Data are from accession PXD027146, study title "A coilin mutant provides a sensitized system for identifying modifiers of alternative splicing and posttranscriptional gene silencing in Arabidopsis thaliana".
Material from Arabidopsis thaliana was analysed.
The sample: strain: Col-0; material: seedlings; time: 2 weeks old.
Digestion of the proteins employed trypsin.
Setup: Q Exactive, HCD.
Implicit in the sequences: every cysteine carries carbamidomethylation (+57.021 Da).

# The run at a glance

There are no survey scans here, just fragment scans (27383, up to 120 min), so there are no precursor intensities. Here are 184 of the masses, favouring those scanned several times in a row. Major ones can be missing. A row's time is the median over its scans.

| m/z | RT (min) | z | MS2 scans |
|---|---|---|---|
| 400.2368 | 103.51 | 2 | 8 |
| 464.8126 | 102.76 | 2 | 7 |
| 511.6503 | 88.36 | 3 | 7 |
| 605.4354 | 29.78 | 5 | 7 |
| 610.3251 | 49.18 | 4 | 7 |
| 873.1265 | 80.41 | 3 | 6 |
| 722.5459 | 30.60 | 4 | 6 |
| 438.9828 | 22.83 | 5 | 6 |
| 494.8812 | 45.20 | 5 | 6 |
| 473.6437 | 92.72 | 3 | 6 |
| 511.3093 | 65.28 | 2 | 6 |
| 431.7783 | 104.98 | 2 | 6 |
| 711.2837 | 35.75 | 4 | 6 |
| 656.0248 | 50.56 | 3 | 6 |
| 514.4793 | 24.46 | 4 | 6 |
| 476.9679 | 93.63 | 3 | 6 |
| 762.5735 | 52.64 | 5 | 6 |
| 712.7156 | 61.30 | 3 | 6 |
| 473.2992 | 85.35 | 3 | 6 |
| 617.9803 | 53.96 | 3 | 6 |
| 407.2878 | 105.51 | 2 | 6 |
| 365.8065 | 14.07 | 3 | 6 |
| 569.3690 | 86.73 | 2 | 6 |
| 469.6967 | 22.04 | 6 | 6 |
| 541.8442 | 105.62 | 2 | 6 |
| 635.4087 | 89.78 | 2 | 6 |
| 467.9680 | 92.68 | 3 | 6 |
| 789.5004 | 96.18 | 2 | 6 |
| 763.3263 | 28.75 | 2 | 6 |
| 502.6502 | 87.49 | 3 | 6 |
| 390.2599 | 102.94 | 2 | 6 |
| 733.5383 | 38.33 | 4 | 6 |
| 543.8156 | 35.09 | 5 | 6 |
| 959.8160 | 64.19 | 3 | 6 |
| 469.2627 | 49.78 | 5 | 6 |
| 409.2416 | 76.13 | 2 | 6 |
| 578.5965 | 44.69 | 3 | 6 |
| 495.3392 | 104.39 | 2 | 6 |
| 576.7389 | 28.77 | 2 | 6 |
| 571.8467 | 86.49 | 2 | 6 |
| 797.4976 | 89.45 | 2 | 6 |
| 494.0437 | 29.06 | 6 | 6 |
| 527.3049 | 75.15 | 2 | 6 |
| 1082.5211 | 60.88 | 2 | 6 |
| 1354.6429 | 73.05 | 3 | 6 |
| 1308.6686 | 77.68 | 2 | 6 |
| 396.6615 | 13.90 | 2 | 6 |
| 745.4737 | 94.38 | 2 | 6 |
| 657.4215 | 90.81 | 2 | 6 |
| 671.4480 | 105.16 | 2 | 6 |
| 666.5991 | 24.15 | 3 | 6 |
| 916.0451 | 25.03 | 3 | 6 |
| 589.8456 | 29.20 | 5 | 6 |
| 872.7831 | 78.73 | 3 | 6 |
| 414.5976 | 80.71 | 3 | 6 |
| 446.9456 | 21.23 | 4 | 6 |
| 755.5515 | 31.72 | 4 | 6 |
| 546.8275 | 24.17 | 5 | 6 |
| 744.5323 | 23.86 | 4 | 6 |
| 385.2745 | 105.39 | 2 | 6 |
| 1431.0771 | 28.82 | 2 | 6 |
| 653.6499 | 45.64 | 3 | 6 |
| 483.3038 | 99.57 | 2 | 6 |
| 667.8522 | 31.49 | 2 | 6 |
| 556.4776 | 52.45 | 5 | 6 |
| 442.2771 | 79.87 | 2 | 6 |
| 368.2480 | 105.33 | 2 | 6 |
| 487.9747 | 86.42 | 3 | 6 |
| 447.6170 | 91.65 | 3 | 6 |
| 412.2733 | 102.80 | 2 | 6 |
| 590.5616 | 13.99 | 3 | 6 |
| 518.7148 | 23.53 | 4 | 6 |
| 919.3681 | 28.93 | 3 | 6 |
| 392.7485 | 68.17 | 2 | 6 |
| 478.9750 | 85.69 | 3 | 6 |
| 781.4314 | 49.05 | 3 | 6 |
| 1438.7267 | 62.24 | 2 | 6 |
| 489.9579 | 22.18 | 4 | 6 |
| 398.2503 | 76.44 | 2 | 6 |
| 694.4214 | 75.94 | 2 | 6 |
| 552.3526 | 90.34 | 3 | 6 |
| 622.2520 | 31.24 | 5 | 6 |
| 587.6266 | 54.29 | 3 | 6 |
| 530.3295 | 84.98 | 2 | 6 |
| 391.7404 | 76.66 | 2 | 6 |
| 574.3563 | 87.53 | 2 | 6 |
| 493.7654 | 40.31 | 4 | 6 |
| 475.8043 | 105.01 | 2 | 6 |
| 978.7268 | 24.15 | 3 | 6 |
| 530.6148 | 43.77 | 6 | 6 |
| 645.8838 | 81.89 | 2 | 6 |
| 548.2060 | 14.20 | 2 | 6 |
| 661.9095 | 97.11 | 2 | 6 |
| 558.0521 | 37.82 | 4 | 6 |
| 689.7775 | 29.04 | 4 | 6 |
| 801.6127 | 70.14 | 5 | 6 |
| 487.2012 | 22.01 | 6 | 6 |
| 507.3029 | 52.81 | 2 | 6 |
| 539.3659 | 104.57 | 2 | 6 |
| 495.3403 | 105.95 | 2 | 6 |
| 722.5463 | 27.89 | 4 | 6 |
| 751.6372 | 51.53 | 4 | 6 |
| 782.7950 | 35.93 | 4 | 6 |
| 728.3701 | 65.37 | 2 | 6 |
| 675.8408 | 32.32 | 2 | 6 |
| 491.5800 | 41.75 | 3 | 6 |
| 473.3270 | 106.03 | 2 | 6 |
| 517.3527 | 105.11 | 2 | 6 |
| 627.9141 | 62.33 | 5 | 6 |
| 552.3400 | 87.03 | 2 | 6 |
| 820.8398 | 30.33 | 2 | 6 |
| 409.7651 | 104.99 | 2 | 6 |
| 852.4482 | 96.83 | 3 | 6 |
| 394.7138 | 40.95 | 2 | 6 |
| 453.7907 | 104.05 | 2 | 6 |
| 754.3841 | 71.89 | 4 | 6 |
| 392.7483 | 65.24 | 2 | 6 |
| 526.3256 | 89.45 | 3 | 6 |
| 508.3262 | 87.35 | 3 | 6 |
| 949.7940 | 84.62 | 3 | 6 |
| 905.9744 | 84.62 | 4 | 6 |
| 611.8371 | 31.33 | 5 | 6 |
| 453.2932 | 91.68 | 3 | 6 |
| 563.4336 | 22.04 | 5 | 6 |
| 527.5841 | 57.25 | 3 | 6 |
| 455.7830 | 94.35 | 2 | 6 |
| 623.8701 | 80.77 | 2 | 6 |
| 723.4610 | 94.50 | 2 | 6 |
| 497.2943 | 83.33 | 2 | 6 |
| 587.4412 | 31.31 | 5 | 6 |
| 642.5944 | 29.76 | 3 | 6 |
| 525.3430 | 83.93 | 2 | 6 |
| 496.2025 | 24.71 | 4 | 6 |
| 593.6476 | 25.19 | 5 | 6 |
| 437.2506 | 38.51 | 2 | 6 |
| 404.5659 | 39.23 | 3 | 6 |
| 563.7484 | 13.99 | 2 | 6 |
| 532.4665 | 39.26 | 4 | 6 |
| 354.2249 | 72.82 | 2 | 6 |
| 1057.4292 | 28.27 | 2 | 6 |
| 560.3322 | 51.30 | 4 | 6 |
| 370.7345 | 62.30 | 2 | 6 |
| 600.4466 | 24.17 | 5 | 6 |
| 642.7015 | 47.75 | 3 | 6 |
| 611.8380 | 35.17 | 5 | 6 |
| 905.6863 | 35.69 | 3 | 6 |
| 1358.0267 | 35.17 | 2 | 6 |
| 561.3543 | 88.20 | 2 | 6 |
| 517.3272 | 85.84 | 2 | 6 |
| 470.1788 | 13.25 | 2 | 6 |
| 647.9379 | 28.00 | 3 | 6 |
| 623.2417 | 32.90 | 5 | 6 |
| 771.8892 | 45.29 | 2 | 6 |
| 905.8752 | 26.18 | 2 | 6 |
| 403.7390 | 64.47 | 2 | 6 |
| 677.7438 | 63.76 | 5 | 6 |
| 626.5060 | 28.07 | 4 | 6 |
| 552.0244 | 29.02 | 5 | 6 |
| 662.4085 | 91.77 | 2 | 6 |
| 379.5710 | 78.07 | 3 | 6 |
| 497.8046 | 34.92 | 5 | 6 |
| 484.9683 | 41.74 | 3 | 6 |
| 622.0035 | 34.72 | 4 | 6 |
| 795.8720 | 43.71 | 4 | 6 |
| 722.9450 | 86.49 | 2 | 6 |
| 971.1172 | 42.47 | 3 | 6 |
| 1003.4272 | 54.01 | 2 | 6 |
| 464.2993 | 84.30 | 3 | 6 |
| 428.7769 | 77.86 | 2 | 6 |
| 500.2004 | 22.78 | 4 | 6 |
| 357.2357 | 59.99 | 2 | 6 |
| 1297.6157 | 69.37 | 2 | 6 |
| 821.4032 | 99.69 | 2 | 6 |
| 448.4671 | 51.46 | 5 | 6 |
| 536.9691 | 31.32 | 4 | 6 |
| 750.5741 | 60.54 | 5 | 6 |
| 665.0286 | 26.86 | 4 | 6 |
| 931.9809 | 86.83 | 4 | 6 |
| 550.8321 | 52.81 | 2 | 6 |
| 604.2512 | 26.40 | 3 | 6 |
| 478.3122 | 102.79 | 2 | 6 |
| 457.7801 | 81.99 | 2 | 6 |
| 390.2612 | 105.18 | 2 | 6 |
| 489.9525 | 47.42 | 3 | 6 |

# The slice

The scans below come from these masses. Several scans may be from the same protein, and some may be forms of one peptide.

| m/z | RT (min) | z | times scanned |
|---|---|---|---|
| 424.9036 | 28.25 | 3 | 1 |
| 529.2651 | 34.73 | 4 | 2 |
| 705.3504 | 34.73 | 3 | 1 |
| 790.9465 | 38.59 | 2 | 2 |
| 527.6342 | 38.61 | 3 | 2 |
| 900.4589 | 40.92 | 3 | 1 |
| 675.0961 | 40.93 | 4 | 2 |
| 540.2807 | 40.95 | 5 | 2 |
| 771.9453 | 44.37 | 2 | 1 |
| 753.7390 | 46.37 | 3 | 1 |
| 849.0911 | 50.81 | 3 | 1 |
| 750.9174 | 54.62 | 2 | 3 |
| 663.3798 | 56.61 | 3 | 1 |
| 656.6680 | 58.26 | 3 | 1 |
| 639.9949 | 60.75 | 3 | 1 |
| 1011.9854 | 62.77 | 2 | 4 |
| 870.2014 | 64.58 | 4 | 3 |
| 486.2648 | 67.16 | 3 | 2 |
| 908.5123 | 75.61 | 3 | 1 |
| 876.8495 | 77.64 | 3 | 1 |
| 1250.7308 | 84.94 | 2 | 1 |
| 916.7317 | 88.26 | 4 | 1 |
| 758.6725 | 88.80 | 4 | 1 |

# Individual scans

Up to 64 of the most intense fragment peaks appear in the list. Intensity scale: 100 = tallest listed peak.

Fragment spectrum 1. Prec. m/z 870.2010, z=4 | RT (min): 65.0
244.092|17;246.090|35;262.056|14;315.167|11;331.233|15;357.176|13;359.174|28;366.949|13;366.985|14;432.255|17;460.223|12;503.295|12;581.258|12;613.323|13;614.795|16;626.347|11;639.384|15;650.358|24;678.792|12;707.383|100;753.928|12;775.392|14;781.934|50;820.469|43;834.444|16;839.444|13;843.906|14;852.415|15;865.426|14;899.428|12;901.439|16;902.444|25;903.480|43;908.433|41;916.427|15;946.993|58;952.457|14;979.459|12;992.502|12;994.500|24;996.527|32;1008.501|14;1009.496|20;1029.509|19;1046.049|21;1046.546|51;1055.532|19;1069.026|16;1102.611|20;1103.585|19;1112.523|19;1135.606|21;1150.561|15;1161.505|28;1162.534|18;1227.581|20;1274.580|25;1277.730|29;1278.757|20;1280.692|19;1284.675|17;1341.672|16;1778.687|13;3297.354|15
Marked peaks:
946.993: y18^2
1046.546: y20^2+i
781.934: y14^2
903.480: y17^2
246.090: b2
996.527: y19^2
1161.505: b12
359.174: b3
1274.580: b13
1046.049: y20^2
1102.611: y21^2
1280.692: y25^2
244.092: int DGA
639.384: y11^2
331.233: y3
839.444: y15^2
357.176: int DGAI
460.223: b4
315.167: int VSGA
Best match: NMITGAAQMDGAILVVSGADGPMPQTKEHILLAK
Reliability: 90%
Other contenders: n/a
Protein: Elongation factor Tu, chloroplastic (TUFA, P17745)

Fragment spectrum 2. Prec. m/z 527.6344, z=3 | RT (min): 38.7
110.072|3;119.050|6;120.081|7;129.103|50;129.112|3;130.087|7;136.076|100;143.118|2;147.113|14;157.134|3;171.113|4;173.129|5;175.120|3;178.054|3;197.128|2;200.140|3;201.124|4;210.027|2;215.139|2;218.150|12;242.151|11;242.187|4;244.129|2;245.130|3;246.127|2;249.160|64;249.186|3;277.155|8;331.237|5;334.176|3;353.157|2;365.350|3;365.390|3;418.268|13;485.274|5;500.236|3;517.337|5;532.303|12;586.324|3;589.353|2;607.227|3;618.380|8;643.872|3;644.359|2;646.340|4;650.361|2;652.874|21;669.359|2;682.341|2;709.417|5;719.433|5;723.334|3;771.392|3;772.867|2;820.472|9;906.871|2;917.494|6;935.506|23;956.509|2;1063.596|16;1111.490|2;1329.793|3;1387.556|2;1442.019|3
Marked peaks:
136.076: Y immonium
249.160: a2
129.103: y1-H2O
935.506: y9
652.874: y13^2
1063.596: y10
147.113: y1
418.268: y4
218.150: y2
532.303: y10^2
242.151: int LGA
820.472: y8
618.380: y6
277.155: b2
130.087: y1-NH3
917.494: y9-H2O
709.417: y14^2
331.237: y3
719.433: y7
517.337: y5
201.124: y2-NH3
171.113: int LG
242.187: int IK
200.140: y2-H2O
334.176: b3
643.872: y13-H2O^2
644.359: y13-NH3^2
244.129: int KD
143.118: int LG-CO
Best match: YLGAIKDTTTVSLAK
Reliability: 99%
Other contenders: n/a
Protein: Putative clathrin assembly protein At5g35200 (At5g35200, Q9LHS0)

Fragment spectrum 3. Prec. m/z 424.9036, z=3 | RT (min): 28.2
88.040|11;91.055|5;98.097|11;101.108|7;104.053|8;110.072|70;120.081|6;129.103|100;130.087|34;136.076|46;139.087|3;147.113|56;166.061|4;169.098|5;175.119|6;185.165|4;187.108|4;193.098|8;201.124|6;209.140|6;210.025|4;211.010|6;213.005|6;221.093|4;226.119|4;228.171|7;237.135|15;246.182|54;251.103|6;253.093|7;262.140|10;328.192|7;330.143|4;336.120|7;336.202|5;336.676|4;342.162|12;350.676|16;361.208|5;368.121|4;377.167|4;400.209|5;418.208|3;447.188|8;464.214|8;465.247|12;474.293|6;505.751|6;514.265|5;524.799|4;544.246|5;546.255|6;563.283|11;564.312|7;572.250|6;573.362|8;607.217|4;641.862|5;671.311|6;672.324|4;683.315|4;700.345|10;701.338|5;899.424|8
Marked peaks:
129.103: y1-H2O
110.072: H immonium
147.113: y1
246.182: y2
136.076: Y immonium
130.087: y1-NH3
350.676: b6^2
237.135: int VH
342.162: b6-NH3^2
465.247: int HVID
563.283: b5
88.040: D immonium
700.345: b6
193.098: int GY-CO
447.188: b4-NH3
464.214: b4
573.362: y5
101.108: a1
228.171: y2-H2O
336.120: int GYD
474.293: y4
546.255: b5-NH3
505.751: b9-NH3^2
209.140: int VH-CO
514.265: b9^2
336.202: int VHV
169.098: b2-NH3
400.209: b7^2
361.208: y3
221.093: int GY
683.315: b6-NH3
Best match: KGYDVHVIDVK
Reliability: 99%
Other contenders: n/a
Protein: S5 DRBM domain-containing protein (At1g64880, A0A178WD24)

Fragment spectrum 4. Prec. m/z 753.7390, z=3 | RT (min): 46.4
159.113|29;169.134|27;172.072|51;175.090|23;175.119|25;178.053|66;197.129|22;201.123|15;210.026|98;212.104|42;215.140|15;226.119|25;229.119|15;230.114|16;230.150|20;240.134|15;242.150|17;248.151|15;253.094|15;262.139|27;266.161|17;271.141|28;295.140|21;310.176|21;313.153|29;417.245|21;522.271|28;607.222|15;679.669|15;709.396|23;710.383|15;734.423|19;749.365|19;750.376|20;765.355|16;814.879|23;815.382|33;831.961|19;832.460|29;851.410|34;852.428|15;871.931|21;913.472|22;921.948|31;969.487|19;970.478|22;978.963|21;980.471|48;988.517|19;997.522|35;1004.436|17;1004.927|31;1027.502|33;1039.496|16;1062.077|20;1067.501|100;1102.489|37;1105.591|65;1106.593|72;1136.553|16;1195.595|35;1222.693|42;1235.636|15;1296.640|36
Marked peaks:
1067.501: y9
980.471: y8
1296.640: y11
1195.595: y10
997.522: y17^2
832.460: b7-H2O
522.271: y4
175.119: y1
750.376: y6
988.517: y17-H2O^2
266.161: b2
248.151: b2-H2O
Best match: HKELLQTLTKSETLDEAFR
Reliability: 99%
Other contenders: n/a
Protein: S5 DRBM domain-containing protein (At1g64880, A0A178WD24)

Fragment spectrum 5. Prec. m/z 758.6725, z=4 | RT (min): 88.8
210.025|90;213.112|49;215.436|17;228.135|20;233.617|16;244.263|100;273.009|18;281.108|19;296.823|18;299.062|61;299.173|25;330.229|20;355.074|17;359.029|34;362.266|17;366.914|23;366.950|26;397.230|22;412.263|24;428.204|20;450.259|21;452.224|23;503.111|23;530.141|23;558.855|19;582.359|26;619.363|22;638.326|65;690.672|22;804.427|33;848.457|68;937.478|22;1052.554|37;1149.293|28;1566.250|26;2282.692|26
Marked peaks:
848.457: y7
638.326: y5
1052.554: y9
804.427: y14^2
299.173: int NLA
412.263: b5
452.224: y3
Best match: IGLAGLAVMGQNLALNIAEKGFPISVYNR via the M+2 peak
Reliability: 55%
Other contenders: n/a
Protein: 6-phosphogluconate dehydrogenase, decarboxylating 1, chloroplastic (PGD1, Q9SH69) (or a close relative), if the peptide is right

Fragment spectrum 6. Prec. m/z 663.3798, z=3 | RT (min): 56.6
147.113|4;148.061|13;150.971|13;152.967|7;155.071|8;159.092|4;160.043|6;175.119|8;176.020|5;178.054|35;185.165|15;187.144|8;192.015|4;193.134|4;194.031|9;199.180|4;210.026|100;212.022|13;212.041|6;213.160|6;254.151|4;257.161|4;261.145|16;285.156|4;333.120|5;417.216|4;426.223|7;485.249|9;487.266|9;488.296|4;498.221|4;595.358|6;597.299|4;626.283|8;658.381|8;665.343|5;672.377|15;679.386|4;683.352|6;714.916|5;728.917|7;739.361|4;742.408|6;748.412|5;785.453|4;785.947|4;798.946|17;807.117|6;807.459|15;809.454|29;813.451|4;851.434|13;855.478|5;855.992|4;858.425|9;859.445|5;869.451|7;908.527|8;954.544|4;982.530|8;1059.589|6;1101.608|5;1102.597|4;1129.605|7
Marked peaks:
798.946: b17-H2O^2
261.145: y2
672.377: b14^2
148.061: y1
728.917: b15^2
742.408: y16-NH3^2
1059.589: b10
855.992: b18-NH3^2
488.296: b4
Best match: FAIREGGKTVGAGVIGTILE
Reliability: 90%
Other contenders: n/a
Protein: Elongation factor Tu, chloroplastic (TUFA, P17745)

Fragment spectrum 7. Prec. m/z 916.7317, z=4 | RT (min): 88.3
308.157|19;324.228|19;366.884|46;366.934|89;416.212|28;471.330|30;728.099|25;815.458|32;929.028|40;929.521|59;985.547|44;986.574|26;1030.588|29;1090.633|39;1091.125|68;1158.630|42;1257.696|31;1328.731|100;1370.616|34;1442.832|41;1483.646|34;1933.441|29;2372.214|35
Marked peaks:
1328.731: y12
1091.125: y21^2+i
985.547: y19^2
1158.630: y10
929.028: y18^2
1090.633: y21^2
1483.646: b13
815.458: y7
1257.696: y11
471.330: y4
324.228: int IPI
Best match: ELLSSYEFNGDDIPIISGSALLAVETLTENPKVK via the M+1 peak
Reliability: 55%
Other contenders: n/a
Protein: Elongation factor Tu, chloroplastic (TUFA, P17745), if the peptide is right

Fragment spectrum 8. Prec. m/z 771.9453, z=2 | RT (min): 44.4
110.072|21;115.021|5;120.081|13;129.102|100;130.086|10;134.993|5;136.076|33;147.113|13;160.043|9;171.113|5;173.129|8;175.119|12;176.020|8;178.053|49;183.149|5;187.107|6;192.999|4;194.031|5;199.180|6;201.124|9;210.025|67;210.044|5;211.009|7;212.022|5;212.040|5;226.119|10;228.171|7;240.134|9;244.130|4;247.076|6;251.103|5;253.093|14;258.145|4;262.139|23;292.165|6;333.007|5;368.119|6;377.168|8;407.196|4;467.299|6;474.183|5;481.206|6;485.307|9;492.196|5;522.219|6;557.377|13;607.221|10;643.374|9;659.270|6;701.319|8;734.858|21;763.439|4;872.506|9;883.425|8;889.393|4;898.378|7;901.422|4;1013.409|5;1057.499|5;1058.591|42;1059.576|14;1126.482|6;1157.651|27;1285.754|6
Marked peaks:
1058.591: y10
1157.651: y11
557.377: y5
175.119: y1
485.307: b5
240.134: b3-H2O
872.506: y8
643.374: y12^2
1285.754: y12
467.299: b5-H2O
258.145: b3
763.439: precursor-NH3^2
Best match: GTVKVGETVDLVGLR
Reliability: 90%
Other contenders: n/a
Protein: Elongation factor Tu, chloroplastic (TUFA, P17745)

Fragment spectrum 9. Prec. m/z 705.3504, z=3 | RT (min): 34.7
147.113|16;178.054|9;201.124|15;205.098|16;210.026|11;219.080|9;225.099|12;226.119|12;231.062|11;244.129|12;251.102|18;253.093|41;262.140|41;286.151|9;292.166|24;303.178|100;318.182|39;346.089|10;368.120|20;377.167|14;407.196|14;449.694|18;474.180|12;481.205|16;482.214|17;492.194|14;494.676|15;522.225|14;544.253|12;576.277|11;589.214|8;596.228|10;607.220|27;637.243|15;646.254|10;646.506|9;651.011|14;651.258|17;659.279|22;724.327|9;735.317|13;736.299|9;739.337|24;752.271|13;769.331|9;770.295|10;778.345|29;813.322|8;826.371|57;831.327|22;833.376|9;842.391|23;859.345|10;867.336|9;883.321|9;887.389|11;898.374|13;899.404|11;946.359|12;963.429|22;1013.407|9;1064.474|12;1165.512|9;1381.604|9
Marked peaks:
303.178: y2
826.371: y7
318.182: b3
778.345: y14^2
739.337: y6
842.391: y15^2
963.429: y8
482.214: y8^2
205.098: b2
1064.474: y9
576.277: y5
286.151: y2-NH3
Best match: FGIIKGTMTTTHSYTGDQR
Reliability: 99%
Other contenders: n/a
Protein: Glyceraldehyde-3-phosphate dehydrogenase GAPA1, chloroplastic (GAPA1, P25856) (or a close relative)

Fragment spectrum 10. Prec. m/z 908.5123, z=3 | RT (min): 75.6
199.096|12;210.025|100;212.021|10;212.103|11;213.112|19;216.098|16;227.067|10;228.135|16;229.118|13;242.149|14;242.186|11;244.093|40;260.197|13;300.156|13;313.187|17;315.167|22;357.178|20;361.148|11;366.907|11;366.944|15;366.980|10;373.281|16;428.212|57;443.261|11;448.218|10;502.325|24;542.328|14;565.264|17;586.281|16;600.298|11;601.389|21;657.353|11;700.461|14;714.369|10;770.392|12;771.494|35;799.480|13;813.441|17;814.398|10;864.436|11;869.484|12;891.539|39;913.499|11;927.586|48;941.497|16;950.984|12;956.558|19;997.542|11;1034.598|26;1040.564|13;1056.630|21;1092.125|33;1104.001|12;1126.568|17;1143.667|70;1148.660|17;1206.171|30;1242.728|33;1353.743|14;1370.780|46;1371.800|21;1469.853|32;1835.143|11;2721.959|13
Marked peaks:
1143.667: y11
428.212: b4
927.586: y9
1370.780: y13
244.093: int QD
771.494: y7
1092.125: y21^2
1242.728: y12
1469.853: y14
1206.171: y23^2
1034.598: y20^2
502.325: y4
315.167: int SNL
601.389: y5
1056.630: y10
357.178: int LQD
956.558: y18^2
1126.568: b11
1148.660: y22^2
313.187: b3
373.281: y3
216.098: int QD-CO
228.135: int NL
1353.743: b13
700.461: y6
242.149: int LQ
229.118: int DI
260.197: y2
799.480: y15^2
443.261: int SNLK
242.186: y2-H2O
Best match: ALQDIDGVSNLKVQVSEGVAVVELLK
Reliability: 99%
Other contenders: n/a
Protein: hypothetical protein (AXX17_At5g14380, A0A384L8F9)

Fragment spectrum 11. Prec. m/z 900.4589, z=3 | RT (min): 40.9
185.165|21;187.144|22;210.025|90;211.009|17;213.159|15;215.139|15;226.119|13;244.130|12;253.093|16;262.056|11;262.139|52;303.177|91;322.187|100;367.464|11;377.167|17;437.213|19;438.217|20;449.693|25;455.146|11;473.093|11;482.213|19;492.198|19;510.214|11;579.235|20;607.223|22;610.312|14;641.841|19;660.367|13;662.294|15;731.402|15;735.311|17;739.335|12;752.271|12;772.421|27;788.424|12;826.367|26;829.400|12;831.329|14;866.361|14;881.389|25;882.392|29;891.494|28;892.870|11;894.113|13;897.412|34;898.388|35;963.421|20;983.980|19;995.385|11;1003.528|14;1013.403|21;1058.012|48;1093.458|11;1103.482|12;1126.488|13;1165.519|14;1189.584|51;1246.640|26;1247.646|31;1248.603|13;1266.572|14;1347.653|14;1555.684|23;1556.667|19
Marked peaks:
303.177: y2
1189.584: b22-NH3^2
826.367: y7
1555.684: y14
185.165: a2
963.421: y8
983.980: y18^2
482.213: y8^2
213.159: b2
731.402: b6
1266.572: y11
1165.519: y10
894.113: precursor-NH3^3
788.424: b7
739.335: y6
Best match: VLDQKFGIIKGTMTTTHSYTGDQR via the M+2 peak
Reliability: 90%
Other contenders: n/a
Protein: Glyceraldehyde-3-phosphate dehydrogenase GAPA1, chloroplastic (GAPA1, P25856) (or a close relative)

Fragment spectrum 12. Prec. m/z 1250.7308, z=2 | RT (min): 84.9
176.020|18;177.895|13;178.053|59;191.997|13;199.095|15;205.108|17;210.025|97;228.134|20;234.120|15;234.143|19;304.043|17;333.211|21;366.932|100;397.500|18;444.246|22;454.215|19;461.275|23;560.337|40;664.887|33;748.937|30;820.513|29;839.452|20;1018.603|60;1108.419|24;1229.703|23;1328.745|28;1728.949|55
Marked peaks: -
Best match: no confident match

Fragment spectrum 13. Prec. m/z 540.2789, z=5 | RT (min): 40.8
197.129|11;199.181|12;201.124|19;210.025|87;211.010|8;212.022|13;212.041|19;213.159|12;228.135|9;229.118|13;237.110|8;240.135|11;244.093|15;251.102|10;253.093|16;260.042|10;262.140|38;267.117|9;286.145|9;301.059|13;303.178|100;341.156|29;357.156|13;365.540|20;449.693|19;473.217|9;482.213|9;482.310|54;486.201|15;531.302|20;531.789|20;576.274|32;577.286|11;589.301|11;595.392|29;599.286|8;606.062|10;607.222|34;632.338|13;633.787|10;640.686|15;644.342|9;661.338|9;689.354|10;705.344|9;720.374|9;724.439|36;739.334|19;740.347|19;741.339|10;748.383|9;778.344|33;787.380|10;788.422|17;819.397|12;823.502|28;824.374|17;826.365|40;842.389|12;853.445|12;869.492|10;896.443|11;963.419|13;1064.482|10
Relative to scan 9, the neutral mass is about 583.33 Da heavier. The peaks in common include scan 9's y5, y6, y7, y8, y8^2, y9, y14^2 and y15^2. Shifted by that mass: scan 9's b2 to 788.422 (b7 here).
Marked peaks:
303.178: y2
826.365: y7
778.344: y14^2
576.274: y5
739.334: y6
788.422: b7
963.419: y8
213.159: b2
842.389: y15^2
1064.482: y9
633.787: y11^2
705.344: y19^3
482.213: y8^2
473.217: y8-H2O^2
Best match: VLDQKFGIIKGTMTTTHSYTGDQR
Reliability: 99%
Other contenders: n/a
Protein: Glyceraldehyde-3-phosphate dehydrogenase GAPA1, chloroplastic (GAPA1, P25856) (or a close relative)

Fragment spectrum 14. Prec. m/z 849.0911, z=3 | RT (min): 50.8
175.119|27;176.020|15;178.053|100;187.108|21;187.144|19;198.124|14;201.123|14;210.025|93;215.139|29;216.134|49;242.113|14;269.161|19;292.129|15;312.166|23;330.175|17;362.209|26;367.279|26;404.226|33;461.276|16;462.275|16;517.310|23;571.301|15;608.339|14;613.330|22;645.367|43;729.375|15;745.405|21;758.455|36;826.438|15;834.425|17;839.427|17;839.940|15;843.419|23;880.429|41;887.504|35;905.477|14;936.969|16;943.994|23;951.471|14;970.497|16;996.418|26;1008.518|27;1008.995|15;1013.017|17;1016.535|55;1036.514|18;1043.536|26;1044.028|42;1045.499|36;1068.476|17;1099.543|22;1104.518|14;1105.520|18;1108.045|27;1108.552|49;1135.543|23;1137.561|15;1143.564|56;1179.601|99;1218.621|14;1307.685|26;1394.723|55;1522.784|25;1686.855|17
Marked peaks:
1394.723: y14
880.429: y8
175.119: y1
1522.784: y15
843.419: precursor-NH3^3
834.425: y16-H2O^2
951.471: y9
Best match: SNRGGWTTYKTATVAAMGEGFIAR
Reliability: 60%
Other contenders: n/a
Protein: Probable pectinesterase/pectinesterase inhibitor 16 (PME16, Q9SKX2), if the peptide is right

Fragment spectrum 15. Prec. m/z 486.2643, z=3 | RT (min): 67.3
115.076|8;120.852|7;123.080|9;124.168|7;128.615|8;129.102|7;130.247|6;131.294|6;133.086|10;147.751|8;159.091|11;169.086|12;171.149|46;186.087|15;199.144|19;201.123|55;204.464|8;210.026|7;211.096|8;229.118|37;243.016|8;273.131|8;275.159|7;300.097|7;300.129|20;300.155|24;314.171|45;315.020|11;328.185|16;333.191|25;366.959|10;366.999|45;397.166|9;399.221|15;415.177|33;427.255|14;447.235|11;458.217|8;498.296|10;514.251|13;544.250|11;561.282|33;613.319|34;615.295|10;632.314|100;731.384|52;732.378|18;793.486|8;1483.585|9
Marked peaks:
632.314: y5
201.123: int DL-CO
731.384: y6
171.149: a2
314.171: b3
229.118: int DL
613.319: b6
561.282: y4
333.191: y2
300.155: int DLA
300.129: int ANN
199.144: b2
328.185: int VDL
186.087: int AN
399.221: int VDLA
427.255: b4
544.250: y4-NH3
447.235: y3
159.091: W immonium
615.295: y5-NH3
498.296: b5
129.102: y1-H2O
Best match: VVDLADIVANNWK
Reliability: 99%
Other contenders: n/a
Protein: Glyceraldehyde-3-phosphate dehydrogenase GAPA1, chloroplastic (GAPA1, P25856) (or a close relative)

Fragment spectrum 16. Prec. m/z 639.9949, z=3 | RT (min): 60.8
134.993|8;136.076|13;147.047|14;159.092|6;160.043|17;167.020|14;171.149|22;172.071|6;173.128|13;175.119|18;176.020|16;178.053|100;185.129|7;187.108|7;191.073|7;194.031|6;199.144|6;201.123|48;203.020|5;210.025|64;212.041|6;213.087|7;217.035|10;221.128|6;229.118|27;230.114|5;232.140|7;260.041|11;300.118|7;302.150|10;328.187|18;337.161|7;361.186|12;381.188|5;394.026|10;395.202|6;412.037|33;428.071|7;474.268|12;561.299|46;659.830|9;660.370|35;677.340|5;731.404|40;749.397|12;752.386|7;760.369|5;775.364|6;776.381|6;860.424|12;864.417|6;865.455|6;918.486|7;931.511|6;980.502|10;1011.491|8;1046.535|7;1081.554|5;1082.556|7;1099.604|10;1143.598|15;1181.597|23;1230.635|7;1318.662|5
Marked peaks:
1181.597: y10
171.149: a2
175.119: y1
860.424: y15^2
749.397: y6
659.830: y11^2
1011.491: y8
232.140: y2
864.417: y7
199.144: b2
1318.662: y11
760.369: y13^2
Best match: VVSLNSHGLFDFEQLGR
Reliability: 90%
Other contenders: n/a
Protein: Probable glucan 1,3-alpha-glucosidase (PSL5, Q9FN05)

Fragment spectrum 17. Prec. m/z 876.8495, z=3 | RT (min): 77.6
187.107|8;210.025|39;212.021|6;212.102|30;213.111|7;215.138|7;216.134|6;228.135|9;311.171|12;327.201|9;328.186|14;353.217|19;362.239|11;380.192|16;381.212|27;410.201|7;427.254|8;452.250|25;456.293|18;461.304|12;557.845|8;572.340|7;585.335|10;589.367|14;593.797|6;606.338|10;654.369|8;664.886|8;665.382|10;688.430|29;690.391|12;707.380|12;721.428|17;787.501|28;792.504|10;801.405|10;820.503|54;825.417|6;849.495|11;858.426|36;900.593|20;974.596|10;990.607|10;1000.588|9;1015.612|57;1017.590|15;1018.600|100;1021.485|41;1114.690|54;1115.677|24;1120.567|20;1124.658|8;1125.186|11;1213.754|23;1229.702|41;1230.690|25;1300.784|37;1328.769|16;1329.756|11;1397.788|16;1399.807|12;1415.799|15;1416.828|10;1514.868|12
Marked peaks:
1018.600: b10
1015.612: y9
820.503: b8
1114.690: y10
1229.702: b12
1300.784: y12
212.102: int PN
688.430: y6
787.501: y7
381.212: b4
452.250: b5
1213.754: y11
900.593: y8
353.217: a4
721.428: b7
1397.788: b14-H2O
1328.769: b13
1415.799: b14
589.367: y5
328.186: int VDL
311.171: int PNV
461.304: y4
1514.868: b15
362.239: y3
665.382: b13^2+i
792.504: a8
990.607: a10
327.201: int VVQ
228.135: int VQ
1000.588: b10-H2O
427.254: int VVDL
187.107: int VS
557.845: y10^2
664.886: b13^2
572.340: y5-NH3
410.201: int PTPN
216.134: int SK
Best match: LN[Ammonia-loss]GIALRVPTPNVSVVDLVVQVSKK
Reliability: 45%
Other contenders: n/a
Protein: Glyceraldehyde-3-phosphate dehydrogenase GAPA1, chloroplastic (GAPA1, P25856) (or a close relative), if the peptide is right

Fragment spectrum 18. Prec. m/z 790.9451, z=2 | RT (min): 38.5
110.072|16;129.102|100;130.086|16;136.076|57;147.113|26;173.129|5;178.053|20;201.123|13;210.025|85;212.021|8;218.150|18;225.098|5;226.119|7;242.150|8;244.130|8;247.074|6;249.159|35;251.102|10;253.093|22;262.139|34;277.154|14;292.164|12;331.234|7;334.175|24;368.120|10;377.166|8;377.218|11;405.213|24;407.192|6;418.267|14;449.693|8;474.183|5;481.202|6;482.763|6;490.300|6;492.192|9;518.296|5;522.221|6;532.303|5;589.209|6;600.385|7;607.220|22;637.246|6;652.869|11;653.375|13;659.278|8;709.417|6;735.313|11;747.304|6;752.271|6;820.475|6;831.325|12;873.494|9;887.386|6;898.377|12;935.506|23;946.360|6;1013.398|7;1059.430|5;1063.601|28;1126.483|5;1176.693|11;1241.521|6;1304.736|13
Same neutral mass as scan 2, in a different charge state and at about the same time. The peaks in common include scan 2's y3, y4, y8, y9, y10, y10^2, y13^2 and y14^2.
Marked peaks:
129.102: y1-H2O
136.076: Y immonium
249.159: a2
1063.601: y10
147.113: y1
334.175: b3
405.213: b4
935.506: y9
218.150: y2
130.086: y1-NH3
418.267: y4
277.154: b2
1304.736: y13
653.375: y13^2+i
201.123: y2-NH3
652.869: y13^2
377.218: a4
242.150: int LGA
331.234: y3
820.475: y8
709.417: y14^2
490.300: a5
518.296: b5
532.303: y10^2
Best match: YLGAIKDTTTVSLAK
Reliability: 99%
Other contenders: n/a
Protein: Putative clathrin assembly protein At5g35200 (At5g35200, Q9LHS0)

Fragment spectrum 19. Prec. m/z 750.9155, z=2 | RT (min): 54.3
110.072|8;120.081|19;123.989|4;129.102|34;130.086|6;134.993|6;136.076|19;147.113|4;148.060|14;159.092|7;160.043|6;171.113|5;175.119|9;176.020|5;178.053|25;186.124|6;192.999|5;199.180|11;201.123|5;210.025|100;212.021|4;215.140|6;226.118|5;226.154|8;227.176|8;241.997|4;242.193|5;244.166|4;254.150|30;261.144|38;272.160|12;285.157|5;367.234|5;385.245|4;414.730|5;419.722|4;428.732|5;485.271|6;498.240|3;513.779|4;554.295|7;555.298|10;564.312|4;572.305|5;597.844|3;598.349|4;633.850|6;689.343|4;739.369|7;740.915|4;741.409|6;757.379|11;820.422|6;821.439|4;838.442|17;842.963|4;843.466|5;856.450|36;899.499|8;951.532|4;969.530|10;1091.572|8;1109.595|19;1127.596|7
Relative to scan 6, this peptide measures about 487.30 Da lighter. Shared peaks include scan 6's y1 and y2. Moved by the same mass, divided by the ion's charge: that scan's b14^2 to 428.732 (b10^2 here), b15^2 to 485.271 (b11^2 here).
Marked peaks:
261.144: y2
856.450: b10
254.150: int IGT-H2O
1109.595: b13-H2O
838.442: b10-H2O
148.060: y1
272.160: int IGT
757.379: b9
555.298: b13-H2O^2
969.530: b11
739.369: b9-H2O
1127.596: b13
554.295: b6-H2O
485.271: b11^2
428.732: b10^2
285.157: int VGAG
572.305: b6
419.722: b10-H2O^2
385.245: int IGTI
951.532: b11-H2O
513.779: b12^2
564.312: b13^2
Best match: EGGKTVGAGVIGTILE
Reliability: 99%
Other contenders: n/a
Protein: Elongation factor Tu, chloroplastic (TUFA, P17745)

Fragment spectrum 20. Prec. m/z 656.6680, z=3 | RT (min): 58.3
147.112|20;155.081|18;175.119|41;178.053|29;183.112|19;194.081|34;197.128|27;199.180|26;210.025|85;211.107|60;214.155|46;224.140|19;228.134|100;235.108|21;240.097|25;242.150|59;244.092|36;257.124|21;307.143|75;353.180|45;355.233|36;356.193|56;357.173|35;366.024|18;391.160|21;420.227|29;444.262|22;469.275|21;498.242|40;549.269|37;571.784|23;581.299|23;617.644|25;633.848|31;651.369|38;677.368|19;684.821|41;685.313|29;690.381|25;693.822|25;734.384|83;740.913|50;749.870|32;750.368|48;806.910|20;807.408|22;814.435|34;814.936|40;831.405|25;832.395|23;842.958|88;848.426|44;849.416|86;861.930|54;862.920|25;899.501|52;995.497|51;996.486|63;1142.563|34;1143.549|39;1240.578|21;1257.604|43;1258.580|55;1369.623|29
Marked peaks:
228.134: b2
849.416: y7
734.384: y6
307.143: y2
996.486: y8
211.107: b2-NH3
242.150: int QL
356.193: b3
1258.580: y10
861.930: y14-H2O^2
750.368: y12^2
214.155: int QL-CO
684.821: y11-H2O^2
1143.549: y9
549.269: y4
244.092: int QD
355.233: int QLL
685.313: y11-NH3^2
420.227: y3
1369.623: y11-NH3
693.822: y11^2
831.405: y7-H2O
832.395: y7-NH3
807.408: y13^2+i
257.124: int QQ
469.275: b4
391.160: int QDF
1240.578: y10-H2O
147.112: y1
806.910: y13^2
677.368: y5
Best match: VQQLLQDFFN[Deamidated]GKELCK
Reliability: 80%
Other contenders: VQQLLQ[Deamidated]DFFNGKELCK (confidence 15%)
Protein: Heat shock 70 kDa protein 1 (HSP70-1, P22953) (or a close relative)

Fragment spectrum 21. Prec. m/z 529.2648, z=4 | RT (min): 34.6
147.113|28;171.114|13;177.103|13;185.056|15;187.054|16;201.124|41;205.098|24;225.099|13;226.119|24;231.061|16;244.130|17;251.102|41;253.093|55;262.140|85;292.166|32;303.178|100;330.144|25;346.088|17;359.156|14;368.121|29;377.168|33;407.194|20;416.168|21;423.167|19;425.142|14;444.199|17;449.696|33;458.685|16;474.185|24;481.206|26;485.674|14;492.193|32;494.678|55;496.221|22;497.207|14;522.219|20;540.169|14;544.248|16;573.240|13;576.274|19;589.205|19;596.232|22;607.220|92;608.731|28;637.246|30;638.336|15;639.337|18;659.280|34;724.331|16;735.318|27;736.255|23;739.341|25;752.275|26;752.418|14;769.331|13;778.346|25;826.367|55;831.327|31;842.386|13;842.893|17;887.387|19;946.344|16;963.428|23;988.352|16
The same neutral mass as scan 9, at another charge and at about the same time. The peaks in common include that scan's b2, y2, y5, y6, y7, y8, y14^2 and y15^2.
Marked peaks:
303.178: y2
826.367: y7
739.341: y6
778.346: y14^2
205.098: b2
963.428: y8
576.274: y5
842.893: y15^2+i
842.386: y15^2
177.103: a2
769.331: y14-H2O^2
Best match: FGIIKGTMTTTHSYTGDQR
Reliability: 90%
Other contenders: n/a
Protein: Glyceraldehyde-3-phosphate dehydrogenase GAPA1, chloroplastic (GAPA1, P25856) (or a close relative)

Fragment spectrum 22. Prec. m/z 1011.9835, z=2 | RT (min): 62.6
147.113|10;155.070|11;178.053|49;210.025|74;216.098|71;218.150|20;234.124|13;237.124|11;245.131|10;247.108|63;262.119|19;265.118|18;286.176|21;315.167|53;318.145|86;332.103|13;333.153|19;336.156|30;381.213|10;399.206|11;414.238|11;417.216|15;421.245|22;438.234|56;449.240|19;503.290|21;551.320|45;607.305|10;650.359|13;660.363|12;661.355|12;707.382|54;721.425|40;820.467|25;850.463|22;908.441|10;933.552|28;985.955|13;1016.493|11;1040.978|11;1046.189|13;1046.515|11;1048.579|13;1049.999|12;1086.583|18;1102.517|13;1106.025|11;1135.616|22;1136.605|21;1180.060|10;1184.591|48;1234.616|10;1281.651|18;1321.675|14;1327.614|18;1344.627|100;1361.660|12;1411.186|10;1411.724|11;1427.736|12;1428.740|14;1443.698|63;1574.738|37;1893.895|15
Marked peaks:
1344.627: y12
318.145: b3-H2O
1443.698: y13
247.108: b2-H2O
438.234: y4
1184.591: y11
551.320: y5
721.425: y7
1574.738: y14
336.156: b3
421.245: a4
850.463: y8
286.176: int TAL
218.150: y2
449.240: b4
1327.614: y12-NH3
265.118: b2
417.216: int TALM
332.103: int CGN
237.124: a2
147.113: y1
381.213: y3
245.131: int LM
Best match: YTALMVCGNYEGIIGYAK
Reliability: 99%
Other contenders: n/a
Protein: S5 DRBM domain-containing protein (At1g64880, A0A178WD24)

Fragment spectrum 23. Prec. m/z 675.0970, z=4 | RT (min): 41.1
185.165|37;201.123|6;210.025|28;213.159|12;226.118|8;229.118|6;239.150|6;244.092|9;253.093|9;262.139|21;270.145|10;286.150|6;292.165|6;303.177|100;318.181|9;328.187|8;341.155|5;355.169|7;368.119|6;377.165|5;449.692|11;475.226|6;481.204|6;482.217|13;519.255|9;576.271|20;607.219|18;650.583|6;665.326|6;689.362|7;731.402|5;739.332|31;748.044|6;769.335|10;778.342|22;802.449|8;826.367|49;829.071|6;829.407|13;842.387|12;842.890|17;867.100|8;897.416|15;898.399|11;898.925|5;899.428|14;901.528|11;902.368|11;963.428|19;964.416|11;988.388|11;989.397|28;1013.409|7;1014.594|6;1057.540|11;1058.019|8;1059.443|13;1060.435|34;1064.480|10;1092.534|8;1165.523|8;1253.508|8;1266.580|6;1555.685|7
The same neutral mass as scan 13, in a different charge state and at about the same time. The peaks in common include that scan's y5, y6, y7, y8, y8^2, y9, y14^2 and y15^2.
Marked peaks:
303.177: y2
826.367: y7
185.165: a2
739.332: y6
778.342: y14^2
576.271: y5
963.428: y8
842.890: y15^2+i
482.217: y8^2
829.407: y22^3+i
842.387: y15^2
213.159: b2
901.528: b8
769.335: y14-H2O^2
1064.480: y9
244.092: int DQ
318.181: int FGI
519.255: int DQKF
328.187: b3
1165.523: y10
1555.685: y14
475.226: y4
1266.580: y11
286.150: y2-NH3
201.123: int LD-CO
829.071: y22^3
229.118: int LD
748.044: y20^3
1014.594: b9
898.925: y16^2
731.402: b6
Best match: VLDQKFGIIKGTMTTTHSYTGDQR
Reliability: 99%
Other contenders: n/a
Protein: Glyceraldehyde-3-phosphate dehydrogenase GAPA1, chloroplastic (GAPA1, P25856) (or a close relative)

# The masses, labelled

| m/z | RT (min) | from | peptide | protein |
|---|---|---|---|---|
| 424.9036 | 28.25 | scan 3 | KGYDVHVIDVK | S5 DRBM domain-containing protein (A0A178WD24) |
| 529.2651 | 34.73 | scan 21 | FGIIKGTMTTTHSYTGDQR | GAPA1 (or a close relative) |
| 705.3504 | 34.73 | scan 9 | FGIIKGTMTTTHSYTGDQR | GAPA1 (or a close relative) |
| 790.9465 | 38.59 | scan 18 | YLGAIKDTTTVSLAK | At5g35200 |
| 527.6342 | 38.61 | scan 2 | YLGAIKDTTTVSLAK | At5g35200 |
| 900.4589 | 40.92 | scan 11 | VLDQKFGIIKGTMTTTHSYTGDQR via the M+2 peak | GAPA1 (or a close relative) |
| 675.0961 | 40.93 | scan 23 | VLDQKFGIIKGTMTTTHSYTGDQR | GAPA1 (or a close relative) |
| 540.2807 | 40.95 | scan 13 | VLDQKFGIIKGTMTTTHSYTGDQR | GAPA1 (or a close relative) |
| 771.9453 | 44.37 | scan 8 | GTVKVGETVDLVGLR | TUFA |
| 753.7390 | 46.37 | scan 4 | HKELLQTLTKSETLDEAFR | S5 DRBM domain-containing protein (A0A178WD24) |
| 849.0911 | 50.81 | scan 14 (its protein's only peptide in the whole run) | SNRGGWTTYKTATVAAMGEGFIAR (uncertain) | PME16, if the peptide is right (rests on one peptide) |
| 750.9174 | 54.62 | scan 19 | EGGKTVGAGVIGTILE | TUFA |
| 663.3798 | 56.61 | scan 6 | FAIREGGKTVGAGVIGTILE | TUFA |
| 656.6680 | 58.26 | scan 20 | VQQLLQDFFN[Deamidated]GKELCK (site uncertain) | HSP70-1 (or a close relative) |
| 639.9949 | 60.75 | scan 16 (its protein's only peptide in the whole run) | VVSLNSHGLFDFEQLGR | PSL5 (rests on one peptide) |
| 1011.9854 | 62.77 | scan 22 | YTALMVCGNYEGIIGYAK | S5 DRBM domain-containing protein (A0A178WD24) |
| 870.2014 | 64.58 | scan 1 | NMITGAAQMDGAILVVSGADGPMPQTKEHILLAK | TUFA |
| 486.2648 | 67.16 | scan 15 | VVDLADIVANNWK | GAPA1 (or a close relative) |
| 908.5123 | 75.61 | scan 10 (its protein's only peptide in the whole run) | ALQDIDGVSNLKVQVSEGVAVVELLK | hypothetical protein (A0A384L8F9) (rests on one peptide) |
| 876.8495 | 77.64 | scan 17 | LN[Ammonia-loss]GIALRVPTPNVSVVDLVVQVSKK (only a guess) | GAPA1 (or a close relative), if the peptide is right |
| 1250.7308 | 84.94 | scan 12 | no label | - |
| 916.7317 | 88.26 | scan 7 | ELLSSYEFNGDDIPIISGSALLAVETLTENPKVK via the M+1 peak (uncertain) | TUFA, if the peptide is right |
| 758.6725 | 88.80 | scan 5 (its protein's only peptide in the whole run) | IGLAGLAVMGQNLALNIAEKGFPISVYNR via the M+2 peak (uncertain) | PGD1 (or a close relative), if the peptide is right (rests on one peptide) |

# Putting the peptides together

- Scans 1, 6, 8 and 19: 4 peptides of Elongation factor Tu, chloroplastic (TUFA, P17745). These scans cover residues 158-191, 312-326 and 457-476 of its 476 residues. Scan 7 may belong here too.
- Scans 3, 4 and 22: 3 peptides of S5 DRBM domain-containing protein (At1g64880, A0A178WD24). These scans cover residues 172-190, 356-366 and 380-397 of its 515 residues.
- Scans 9, 11, 13, 15, 21 and 23: 3 peptides of Glyceraldehyde-3-phosphate dehydrogenase GAPA1, chloroplastic (GAPA1, P25856). These scans cover residues 224-247 and 384-396 of its 396 residues. Each could also come from a close relative. Scan 17 may belong here too.